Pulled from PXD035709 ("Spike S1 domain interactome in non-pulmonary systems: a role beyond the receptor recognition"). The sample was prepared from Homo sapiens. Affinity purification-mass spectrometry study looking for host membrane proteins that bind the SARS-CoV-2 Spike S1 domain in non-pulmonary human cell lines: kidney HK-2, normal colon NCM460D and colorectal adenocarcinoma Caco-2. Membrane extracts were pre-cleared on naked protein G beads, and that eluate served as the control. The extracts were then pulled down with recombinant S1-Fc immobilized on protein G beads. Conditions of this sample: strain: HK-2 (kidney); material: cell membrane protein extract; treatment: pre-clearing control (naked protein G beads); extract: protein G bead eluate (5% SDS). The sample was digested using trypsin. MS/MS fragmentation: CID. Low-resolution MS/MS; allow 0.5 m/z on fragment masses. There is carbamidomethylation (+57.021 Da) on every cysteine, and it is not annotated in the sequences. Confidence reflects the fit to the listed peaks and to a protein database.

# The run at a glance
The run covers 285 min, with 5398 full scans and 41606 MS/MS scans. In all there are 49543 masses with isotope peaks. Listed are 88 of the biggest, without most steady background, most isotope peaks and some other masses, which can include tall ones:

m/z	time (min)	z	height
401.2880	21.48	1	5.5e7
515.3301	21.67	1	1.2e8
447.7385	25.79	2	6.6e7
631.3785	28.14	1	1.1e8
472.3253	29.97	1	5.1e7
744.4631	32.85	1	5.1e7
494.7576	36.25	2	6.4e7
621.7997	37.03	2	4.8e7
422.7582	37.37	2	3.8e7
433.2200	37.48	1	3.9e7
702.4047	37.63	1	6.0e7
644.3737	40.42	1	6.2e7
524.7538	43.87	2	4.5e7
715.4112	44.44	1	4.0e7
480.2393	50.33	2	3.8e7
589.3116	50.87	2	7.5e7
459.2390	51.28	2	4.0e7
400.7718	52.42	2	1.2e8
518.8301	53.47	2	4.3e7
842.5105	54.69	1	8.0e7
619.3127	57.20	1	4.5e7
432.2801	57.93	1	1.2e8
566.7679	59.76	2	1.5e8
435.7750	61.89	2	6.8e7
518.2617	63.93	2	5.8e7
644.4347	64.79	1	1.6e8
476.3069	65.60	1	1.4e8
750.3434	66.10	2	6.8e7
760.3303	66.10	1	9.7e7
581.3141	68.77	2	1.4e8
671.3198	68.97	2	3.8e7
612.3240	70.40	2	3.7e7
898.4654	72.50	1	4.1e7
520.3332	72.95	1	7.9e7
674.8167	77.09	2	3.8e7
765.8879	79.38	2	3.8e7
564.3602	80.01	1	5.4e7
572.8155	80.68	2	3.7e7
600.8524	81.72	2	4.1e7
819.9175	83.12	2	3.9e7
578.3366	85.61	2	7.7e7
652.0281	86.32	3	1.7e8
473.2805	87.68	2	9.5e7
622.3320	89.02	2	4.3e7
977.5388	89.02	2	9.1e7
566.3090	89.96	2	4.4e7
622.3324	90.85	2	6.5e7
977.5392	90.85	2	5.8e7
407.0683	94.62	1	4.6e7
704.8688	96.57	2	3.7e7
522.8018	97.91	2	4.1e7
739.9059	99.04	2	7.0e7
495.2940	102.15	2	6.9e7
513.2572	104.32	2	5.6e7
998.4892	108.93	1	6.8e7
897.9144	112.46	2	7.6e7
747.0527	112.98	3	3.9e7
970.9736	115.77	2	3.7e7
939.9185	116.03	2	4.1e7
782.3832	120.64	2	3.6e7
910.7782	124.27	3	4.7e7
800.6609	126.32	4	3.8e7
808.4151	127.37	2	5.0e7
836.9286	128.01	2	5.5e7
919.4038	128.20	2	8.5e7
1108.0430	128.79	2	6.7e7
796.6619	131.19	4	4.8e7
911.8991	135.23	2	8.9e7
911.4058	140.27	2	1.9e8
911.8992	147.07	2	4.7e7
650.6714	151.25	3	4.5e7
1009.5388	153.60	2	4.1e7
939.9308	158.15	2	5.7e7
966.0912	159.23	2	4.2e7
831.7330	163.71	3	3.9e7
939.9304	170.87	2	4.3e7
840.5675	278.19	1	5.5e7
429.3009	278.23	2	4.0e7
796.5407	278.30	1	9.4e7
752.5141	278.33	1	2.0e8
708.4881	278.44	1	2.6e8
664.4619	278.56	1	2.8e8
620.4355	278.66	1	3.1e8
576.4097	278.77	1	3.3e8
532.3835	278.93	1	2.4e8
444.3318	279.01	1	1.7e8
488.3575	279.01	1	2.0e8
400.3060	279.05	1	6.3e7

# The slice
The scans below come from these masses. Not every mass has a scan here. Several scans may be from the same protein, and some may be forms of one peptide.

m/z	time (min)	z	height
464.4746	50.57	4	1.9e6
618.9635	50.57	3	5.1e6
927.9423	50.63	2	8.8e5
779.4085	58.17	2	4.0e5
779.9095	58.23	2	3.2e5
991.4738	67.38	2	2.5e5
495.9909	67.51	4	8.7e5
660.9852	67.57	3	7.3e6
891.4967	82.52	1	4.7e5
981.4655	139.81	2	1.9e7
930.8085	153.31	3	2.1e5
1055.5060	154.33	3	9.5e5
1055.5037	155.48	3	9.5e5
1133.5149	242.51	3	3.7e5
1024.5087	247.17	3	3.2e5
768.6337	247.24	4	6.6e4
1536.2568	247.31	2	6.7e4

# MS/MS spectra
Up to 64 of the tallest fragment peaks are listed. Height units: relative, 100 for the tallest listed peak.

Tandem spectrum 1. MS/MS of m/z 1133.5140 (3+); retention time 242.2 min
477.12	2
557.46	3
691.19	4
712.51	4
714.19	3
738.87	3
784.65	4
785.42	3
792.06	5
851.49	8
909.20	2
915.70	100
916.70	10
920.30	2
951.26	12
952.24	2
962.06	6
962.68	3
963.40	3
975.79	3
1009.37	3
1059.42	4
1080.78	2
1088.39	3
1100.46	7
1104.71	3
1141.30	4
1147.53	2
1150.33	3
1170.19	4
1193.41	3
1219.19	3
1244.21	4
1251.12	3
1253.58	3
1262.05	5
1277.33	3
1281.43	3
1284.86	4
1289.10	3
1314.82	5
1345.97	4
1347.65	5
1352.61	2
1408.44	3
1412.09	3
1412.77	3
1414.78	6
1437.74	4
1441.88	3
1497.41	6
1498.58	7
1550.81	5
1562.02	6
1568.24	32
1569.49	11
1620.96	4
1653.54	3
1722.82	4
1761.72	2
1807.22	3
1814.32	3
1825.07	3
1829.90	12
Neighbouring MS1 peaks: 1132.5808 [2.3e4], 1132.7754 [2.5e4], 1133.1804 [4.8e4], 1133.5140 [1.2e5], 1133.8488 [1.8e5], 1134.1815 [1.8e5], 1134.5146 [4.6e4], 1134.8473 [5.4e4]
Sequence: NPTDEYLEGMMSEAPGPINFTMFLTMFGEK selected as M+1 (30%) or NPTDEYLEGMMSEAPGPIN(deam)FTMFLTMFGEK (15%)
Deamidation and a 13C precursor both add about 1 Da.
Protein: Myosin regulatory light polypeptide 9 (MYL9, P24844), if the peptide is right
Matched peaks, assuming the first: 915.70: y16²⁺; 951.26: y17²⁺; 1150.33: b10; 1281.43: b11; 1497.41: b13; 1568.24: b14; 1829.90: y16

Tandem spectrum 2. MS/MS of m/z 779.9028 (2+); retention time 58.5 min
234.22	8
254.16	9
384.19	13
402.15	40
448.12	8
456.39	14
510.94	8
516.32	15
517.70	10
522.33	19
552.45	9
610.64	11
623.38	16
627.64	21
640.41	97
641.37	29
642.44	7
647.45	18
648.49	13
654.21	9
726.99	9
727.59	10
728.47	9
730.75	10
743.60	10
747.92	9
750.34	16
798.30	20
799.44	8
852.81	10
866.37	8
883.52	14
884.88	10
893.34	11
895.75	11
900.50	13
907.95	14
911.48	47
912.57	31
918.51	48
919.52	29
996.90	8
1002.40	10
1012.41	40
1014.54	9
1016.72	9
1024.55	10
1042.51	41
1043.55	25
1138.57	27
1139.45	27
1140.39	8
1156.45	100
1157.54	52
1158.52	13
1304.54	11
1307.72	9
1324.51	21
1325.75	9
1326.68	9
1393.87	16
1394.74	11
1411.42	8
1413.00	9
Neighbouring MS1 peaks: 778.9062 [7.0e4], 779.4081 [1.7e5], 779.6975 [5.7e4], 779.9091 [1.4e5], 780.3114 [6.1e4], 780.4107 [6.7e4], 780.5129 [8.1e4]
Sequence: RPISADSAIMNPASK selected as M+1 (75%) or RPISADSAIMN(deam)PASK (15%)
Deamidation and a 13C precursor both add about 1 Da.
Protein: Clathrin heavy chain 1 (CLTC, Q00610)
Matched peaks, assuming the first: 234.22: y2; 254.16: b2; 384.19: y4-H2O; 402.15: y4; 456.39: b9²⁺; 516.32: y5; 623.38: b6-NH3; 640.41: b6; 641.37: b6 M+1; 647.45: y6; 798.30: b8; 799.44: b8 M+1; 893.34: b9-H2O; 900.50: y9-H2O; 911.48: b9; 912.57: b9 M+1; 918.51: y9; 919.52: y9 M+1; 1024.55: b10-H2O; 1042.51: b10; 1043.55: b10 M+1; 1138.57: b11-H2O; 1139.45: b11-NH3; 1140.39: b11-NH3 M+1; 1156.45: b11; 1157.54: b11 M+1; 1304.54: y13; 1307.72: b13-NH3; 1324.51: b13; 1411.42: b14

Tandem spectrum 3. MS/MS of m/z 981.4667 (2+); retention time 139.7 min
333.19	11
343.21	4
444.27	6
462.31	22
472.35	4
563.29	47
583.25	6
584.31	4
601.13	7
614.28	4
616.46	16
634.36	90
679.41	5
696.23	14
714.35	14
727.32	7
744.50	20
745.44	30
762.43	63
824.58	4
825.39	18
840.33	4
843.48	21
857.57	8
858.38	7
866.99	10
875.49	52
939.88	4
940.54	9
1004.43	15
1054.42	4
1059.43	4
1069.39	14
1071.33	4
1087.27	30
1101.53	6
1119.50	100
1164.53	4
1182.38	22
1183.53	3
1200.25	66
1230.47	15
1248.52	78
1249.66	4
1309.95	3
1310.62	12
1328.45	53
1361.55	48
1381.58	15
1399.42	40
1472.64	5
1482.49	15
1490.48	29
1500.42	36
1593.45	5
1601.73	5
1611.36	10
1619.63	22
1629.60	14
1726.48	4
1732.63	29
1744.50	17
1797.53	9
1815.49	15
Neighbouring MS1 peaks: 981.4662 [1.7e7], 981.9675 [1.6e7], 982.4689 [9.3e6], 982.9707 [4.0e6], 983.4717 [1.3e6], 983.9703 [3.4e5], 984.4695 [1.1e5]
Sequence: TQLEELEDELQATEDAK (99%)
Protein: Myosin-9 (MYH9, P35579) (or a close relative)
Matched peaks: 333.19: y3; 343.21: b3; 462.31: y4; 472.35: b4; 563.29: y5; 583.25: b5-H2O; 601.13: b5; 634.36: y6; 696.23: b6-H2O; 714.35: b6; 762.43: y7; 825.39: b7-H2O; 843.48: b7; 866.99: y15²⁺; 875.49: y8; 940.54: b8-H2O; 1004.43: y9; 1059.43: a9; 1069.39: b9-H2O; 1087.27: b9; 1101.53: y10-H2O; 1119.50: y10; 1182.38: b10-H2O; 1200.25: b10; 1230.47: y11-H2O; 1248.52: y11; 1249.66: y11 M+1; 1310.62: b11-H2O; 1328.45: b11; 1361.55: y12; 1381.58: b12-H2O; 1399.42: b12; 1482.49: b13-H2O; 1490.48: y13; 1500.42: b13; 1619.63: y14; 1629.60: b14; 1726.48: b15-H2O; 1732.63: y15; 1744.50: b15; 1797.53: b16-H2O; 1815.49: b16

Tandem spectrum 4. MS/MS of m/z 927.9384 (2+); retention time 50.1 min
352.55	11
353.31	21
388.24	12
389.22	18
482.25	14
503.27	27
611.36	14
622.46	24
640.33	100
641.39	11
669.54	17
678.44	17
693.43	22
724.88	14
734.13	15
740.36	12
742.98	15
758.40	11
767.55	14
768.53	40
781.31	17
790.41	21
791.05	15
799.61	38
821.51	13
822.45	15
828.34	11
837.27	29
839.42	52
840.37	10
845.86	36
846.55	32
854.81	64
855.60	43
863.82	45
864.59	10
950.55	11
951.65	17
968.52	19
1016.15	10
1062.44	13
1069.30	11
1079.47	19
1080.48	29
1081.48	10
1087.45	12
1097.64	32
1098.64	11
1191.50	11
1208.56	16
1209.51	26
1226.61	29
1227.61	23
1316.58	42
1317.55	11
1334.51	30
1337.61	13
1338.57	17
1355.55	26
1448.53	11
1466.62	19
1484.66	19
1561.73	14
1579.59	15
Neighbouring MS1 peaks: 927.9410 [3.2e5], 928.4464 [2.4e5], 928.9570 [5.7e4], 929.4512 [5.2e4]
Sequence: EQLEEEEEAKHNLEK (99%)
Protein: Myosin-9 (MYH9, P35579)
Matched peaks: 389.22: y3; 482.25: b4-H2O; 503.27: y4; 640.33: y5; 641.39: y5 M+1; 678.44: y11²⁺; 740.36: b6-H2O; 742.98: y12²⁺; 758.40: b6; 768.53: y6; 790.41: b13²⁺ or y13-H2O²⁺; 799.61: y13²⁺; 822.45: y7-NH3; 839.42: y7; 840.37: y7 M+1; 863.82: y14²⁺; 968.52: y8; 1080.48: y9-NH3; 1081.48: y9-NH3 M+1; 1087.45: b9; 1097.64: y9; 1098.64: y9 M+1; 1208.56: y10-H2O; 1226.61: y10; 1227.61: y10 M+1; 1334.51: b11-H2O; 1337.61: y11-H2O; 1338.57: y11-NH3; 1355.55: y11; 1448.53: b12-H2O; 1466.62: b12; 1484.66: y12; 1561.73: b13-H2O; 1579.59: b13

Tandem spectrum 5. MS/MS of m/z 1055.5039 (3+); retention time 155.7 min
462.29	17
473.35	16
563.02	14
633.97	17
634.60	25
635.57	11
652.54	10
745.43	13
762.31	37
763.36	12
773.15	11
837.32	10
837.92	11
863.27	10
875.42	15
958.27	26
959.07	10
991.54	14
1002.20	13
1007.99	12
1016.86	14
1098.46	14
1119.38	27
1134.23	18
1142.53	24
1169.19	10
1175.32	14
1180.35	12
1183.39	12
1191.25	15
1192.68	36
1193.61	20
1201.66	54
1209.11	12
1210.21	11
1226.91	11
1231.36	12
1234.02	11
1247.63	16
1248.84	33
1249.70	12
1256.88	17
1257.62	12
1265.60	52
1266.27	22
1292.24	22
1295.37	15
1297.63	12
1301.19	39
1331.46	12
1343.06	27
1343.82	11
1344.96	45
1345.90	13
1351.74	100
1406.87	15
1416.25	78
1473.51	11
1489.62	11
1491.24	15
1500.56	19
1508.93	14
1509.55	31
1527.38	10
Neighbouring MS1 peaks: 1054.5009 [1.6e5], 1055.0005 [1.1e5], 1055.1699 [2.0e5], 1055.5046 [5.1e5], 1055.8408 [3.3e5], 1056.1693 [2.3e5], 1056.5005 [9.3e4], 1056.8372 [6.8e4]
Sequence: ALEQQVEEM(ox)KTQLEELEDELQATEDAK selected as M+1 (90%)
Protein: Myosin-9 (MYH9, P35579)
Matched peaks: 462.29: y4; 652.54: b11²⁺; 762.31: y7; 763.36: y7 M+1; 773.15: b13²⁺; 837.32: b14²⁺; 875.42: y8; 1119.38: y10 or y19²⁺; 1192.68: b20-H2O²⁺; 1201.66: b20²⁺; 1265.60: b21²⁺; 1292.24: b22-H2O²⁺; 1297.63: y22²⁺; 1301.19: b22²⁺; 1351.74: b23²⁺; 1416.25: b24²⁺; 1509.55: b26²⁺

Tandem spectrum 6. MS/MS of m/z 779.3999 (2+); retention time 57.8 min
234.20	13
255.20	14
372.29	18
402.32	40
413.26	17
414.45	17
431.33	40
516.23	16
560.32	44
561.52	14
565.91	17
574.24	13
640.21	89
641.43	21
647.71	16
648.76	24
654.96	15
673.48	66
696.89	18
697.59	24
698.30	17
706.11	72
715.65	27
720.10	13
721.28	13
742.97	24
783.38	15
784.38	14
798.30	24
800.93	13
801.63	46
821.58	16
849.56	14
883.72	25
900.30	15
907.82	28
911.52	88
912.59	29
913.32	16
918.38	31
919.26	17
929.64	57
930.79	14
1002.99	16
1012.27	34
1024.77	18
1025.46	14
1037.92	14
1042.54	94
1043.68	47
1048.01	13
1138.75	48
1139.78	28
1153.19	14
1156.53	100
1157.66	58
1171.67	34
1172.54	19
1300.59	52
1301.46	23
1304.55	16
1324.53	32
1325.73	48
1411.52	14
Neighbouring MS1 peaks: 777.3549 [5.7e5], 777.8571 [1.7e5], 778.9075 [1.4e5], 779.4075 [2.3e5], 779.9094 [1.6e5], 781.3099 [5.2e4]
Sequence: RPISADSAIMNPASK (90%)
Protein: Clathrin heavy chain 1 (CLTC, Q00610)
Matched peaks: 234.20: y2; 402.32: y4; 516.23: y5; 640.21: b6; 798.30: b8; 911.52: b9; 912.59: b9 M+1; 918.38: y9; 919.26: y9 M+1; 1025.46: b10-NH3; 1042.54: b10; 1043.68: b10 M+1; 1156.53: b11; 1157.66: b11 M+1; 1304.55: y13; 1324.53: b13; 1411.52: b14

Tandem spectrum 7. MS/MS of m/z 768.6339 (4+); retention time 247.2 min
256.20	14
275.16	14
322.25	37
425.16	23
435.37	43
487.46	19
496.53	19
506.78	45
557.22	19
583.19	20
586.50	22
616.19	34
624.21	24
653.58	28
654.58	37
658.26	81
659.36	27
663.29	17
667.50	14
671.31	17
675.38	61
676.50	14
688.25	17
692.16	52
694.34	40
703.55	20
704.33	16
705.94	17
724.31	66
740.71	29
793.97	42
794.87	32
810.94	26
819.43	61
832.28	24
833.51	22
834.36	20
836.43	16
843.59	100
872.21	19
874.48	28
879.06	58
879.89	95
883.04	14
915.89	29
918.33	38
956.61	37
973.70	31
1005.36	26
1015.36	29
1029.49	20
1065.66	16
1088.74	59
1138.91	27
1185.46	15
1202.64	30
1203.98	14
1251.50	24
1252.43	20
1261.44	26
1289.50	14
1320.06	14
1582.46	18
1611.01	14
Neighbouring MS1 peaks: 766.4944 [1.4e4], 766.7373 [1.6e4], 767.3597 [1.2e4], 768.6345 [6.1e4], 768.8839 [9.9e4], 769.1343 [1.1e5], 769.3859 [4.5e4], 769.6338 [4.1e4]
Sequence: LDNYDAPDIANIAISNELFEEAFAIFR (90%)
Protein: Clathrin heavy chain 1 (CLTC, Q00610)
Matched peaks: 322.25: y2; 435.37: y3; 653.58: y5; 675.38: b6-NH3; 676.50: b6-NH3 M+1; 692.16: b6; 724.31: y6; 793.97: b15²⁺; 836.43: y7-NH3; 843.59: y14²⁺; 879.06: y15²⁺; 915.89: b17²⁺; 1088.74: b10; 1202.64: b11

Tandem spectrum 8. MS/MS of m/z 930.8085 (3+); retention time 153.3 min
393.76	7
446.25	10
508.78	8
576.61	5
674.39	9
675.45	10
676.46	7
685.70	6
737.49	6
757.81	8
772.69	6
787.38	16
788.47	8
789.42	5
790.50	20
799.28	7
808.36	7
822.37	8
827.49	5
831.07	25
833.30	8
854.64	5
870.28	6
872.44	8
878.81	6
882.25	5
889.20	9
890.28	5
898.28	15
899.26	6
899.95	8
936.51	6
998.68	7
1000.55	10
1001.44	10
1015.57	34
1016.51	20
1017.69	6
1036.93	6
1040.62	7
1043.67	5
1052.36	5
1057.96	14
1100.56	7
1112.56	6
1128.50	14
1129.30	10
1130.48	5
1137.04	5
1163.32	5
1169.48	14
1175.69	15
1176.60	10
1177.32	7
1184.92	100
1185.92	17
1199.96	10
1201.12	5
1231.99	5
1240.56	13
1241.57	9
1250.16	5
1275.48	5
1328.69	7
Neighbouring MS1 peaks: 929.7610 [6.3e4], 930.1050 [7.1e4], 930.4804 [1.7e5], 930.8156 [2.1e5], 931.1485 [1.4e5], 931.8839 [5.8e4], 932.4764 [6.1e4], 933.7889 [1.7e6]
Sequence: TQTPFTPENLFLAMLSVVHCNSRK (90%)
Protein: Periphilin-1 (PPHLN1, Q8NEY8)
Matched peaks: 508.78: b9²⁺; 757.81: y13²⁺; 787.38: b14-H2O²⁺; 1000.55: y17-H2O²⁺; 1057.96: y18²⁺; 1112.56: b10-NH3

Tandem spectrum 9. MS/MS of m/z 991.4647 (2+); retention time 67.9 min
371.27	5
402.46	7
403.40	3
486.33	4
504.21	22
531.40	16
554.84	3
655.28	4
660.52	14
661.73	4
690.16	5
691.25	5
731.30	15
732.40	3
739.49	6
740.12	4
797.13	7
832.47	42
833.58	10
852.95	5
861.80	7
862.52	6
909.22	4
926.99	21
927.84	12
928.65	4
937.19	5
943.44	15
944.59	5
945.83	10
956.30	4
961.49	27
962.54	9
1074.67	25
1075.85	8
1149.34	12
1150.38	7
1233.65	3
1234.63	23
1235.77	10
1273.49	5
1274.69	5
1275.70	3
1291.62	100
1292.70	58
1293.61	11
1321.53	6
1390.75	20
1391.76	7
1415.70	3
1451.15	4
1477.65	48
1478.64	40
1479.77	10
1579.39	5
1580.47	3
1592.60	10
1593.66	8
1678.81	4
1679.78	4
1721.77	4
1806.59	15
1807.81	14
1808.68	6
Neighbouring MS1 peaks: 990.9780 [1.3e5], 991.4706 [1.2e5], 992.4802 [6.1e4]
Sequence: KMEDSVGCLETAEEVKR selected as M+1 (90%)
Protein: Myosin-9 (MYH9, P35579)
Matched peaks: 371.27: b3-H2O; 402.46: y3; 486.33: b4-H2O; 504.21: b4; 531.40: y4; 660.52: y5; 690.16: b6; 731.30: y6; 732.40: y6 M+1; 739.49: y13²⁺; 797.13: y14²⁺; 832.47: y7; 833.58: y7 M+1; 926.99: y16²⁺; 943.44: y8-H2O; 961.49: y8; 962.54: y8 M+1; 1074.67: y9; 1075.85: y9 M+1; 1149.34: b10; 1150.38: b10 M+1; 1233.65: b11-NH3; 1234.63: y10; 1235.77: y10 M+1; 1273.49: y11-H2O; 1291.62: y11; 1292.70: y11 M+1; 1321.53: b12; 1390.75: y12; 1391.76: y12 M+1; 1477.65: y13; 1478.64: y13 M+1; 1592.60: y14; 1593.66: y14 M+1; 1678.81: b15; 1679.78: b15 M+1; 1721.77: y15; 1806.59: b16

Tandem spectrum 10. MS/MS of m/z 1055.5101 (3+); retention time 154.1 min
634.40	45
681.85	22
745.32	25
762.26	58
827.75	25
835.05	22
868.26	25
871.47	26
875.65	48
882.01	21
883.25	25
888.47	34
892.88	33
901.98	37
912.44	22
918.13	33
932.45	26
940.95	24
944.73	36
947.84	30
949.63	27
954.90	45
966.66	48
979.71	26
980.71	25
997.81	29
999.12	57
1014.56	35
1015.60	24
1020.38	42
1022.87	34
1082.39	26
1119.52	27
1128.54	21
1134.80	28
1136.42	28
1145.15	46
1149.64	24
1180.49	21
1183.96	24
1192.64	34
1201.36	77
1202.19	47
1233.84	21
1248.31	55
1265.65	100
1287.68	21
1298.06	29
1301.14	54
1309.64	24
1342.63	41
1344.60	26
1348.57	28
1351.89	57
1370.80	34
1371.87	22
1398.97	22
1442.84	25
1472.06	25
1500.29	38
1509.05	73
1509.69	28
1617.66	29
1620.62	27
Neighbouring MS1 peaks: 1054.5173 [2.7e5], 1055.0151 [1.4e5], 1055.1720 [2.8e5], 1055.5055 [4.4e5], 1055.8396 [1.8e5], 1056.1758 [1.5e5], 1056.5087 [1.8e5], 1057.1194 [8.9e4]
Sequence: ALEQQVEEM(ox)KTQLEELEDELQATEDAK selected as M+1 (90%)
Protein: Myosin-9 (MYH9, P35579)
Matched peaks: 634.40: y6; 762.26: y7; 875.65: y8; 901.98: b15²⁺; 1022.87: b17²⁺; 1119.52: y10; 1145.15: b19²⁺; 1183.96: y20²⁺; 1201.36: b20²⁺; 1248.31: y11 or y21²⁺; 1265.65: b21²⁺; 1298.06: y22²⁺; 1301.14: b22²⁺; 1344.60: y12-NH3; 1351.89: b23²⁺; 1509.05: b26²⁺

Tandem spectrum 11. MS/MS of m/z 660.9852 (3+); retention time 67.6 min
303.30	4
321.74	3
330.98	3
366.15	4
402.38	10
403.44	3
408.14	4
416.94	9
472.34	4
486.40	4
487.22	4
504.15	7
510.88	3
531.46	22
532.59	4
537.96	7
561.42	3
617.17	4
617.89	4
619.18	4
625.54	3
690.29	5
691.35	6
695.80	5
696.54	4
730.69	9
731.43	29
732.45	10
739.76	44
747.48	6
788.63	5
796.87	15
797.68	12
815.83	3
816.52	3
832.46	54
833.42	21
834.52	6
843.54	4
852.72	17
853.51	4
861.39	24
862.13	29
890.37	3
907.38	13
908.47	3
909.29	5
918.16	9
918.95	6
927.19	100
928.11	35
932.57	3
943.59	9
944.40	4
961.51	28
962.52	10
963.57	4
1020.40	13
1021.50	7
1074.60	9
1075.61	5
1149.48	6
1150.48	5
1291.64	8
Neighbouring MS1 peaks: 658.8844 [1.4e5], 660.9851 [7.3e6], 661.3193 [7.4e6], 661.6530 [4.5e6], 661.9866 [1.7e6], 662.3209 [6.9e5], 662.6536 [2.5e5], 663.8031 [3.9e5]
Sequence: KMEDSVGCLETAEEVKR (99%)
Protein: Myosin-9 (MYH9, P35579)
Matched peaks: 303.30: y2; 402.38: y3; 403.44: y3 M+1; 416.94: y7²⁺; 487.22: b4-NH3; 504.15: b4; 510.88: b9²⁺; 531.46: y4; 532.59: y4 M+1; 537.96: y9²⁺; 617.89: y10²⁺; 690.29: b6; 695.80: y12²⁺; 731.43: y6; 732.45: y6 M+1; 739.76: y13²⁺; 747.48: b7; 796.87: y14²⁺; 832.46: y7; 833.42: y7 M+1; 861.39: y15²⁺; 890.37: b8-NH3; 907.38: b8; 908.47: b8 M+1; 918.16: y16-H2O²⁺; 927.19: y16²⁺; 961.51: y8; 962.52: y8 M+1; 1020.40: b9; 1021.50: b9 M+1; 1074.60: y9; 1075.61: y9 M+1; 1149.48: b10; 1150.48: b10 M+1; 1291.64: y11

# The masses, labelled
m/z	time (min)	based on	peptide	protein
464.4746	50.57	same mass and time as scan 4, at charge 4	EQLEEEEEAKHNLEK	MYH9
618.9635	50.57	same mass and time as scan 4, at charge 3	EQLEEEEEAKHNLEK	MYH9
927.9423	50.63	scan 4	EQLEEEEEAKHNLEK	MYH9
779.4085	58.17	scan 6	RPISADSAIMNPASK	CLTC
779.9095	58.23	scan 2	RPISADSAIMNPASK selected as M+1 (uncertain)	CLTC
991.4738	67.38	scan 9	KMEDSVGCLETAEEVKR selected as M+1	MYH9
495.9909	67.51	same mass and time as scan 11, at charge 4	KMEDSVGCLETAEEVKR	MYH9
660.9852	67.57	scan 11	KMEDSVGCLETAEEVKR	MYH9
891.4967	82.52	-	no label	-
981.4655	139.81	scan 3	TQLEELEDELQATEDAK	MYH9 (or a close relative)
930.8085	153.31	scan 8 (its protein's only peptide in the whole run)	TQTPFTPENLFLAMLSVVHCNSRK	PPHLN1 (rests on one peptide)
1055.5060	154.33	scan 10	ALEQQVEEM(ox)KTQLEELEDELQATEDAK selected as M+1	MYH9
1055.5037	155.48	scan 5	ALEQQVEEM(ox)KTQLEELEDELQATEDAK selected as M+1	MYH9
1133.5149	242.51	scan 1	NPTDEYLEGMMSEAPGPINFTMFLTMFGEK selected as M+1 (only a guess)	MYL9, if the peptide is right
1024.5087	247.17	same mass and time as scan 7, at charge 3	LDNYDAPDIANIAISNELFEEAFAIFR	CLTC
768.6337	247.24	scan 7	LDNYDAPDIANIAISNELFEEAFAIFR	CLTC
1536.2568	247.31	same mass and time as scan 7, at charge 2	LDNYDAPDIANIAISNELFEEAFAIFR	CLTC

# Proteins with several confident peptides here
- Scans 2, 6 and 7: 2 peptides of Clathrin heavy chain 1 (CLTC, Q00610). These scans cover residues 64-78 and 1047-1073 of its 1675 residues.
- Scans 3, 4, 5, 9, 10 and 11: 4 peptides of Myosin-9 (MYH9, P35579). These scans cover residues 1343-1357, 1372-1388 and 1529-1555 of its 1960 residues. 1 of the peptides could also come from a close relative.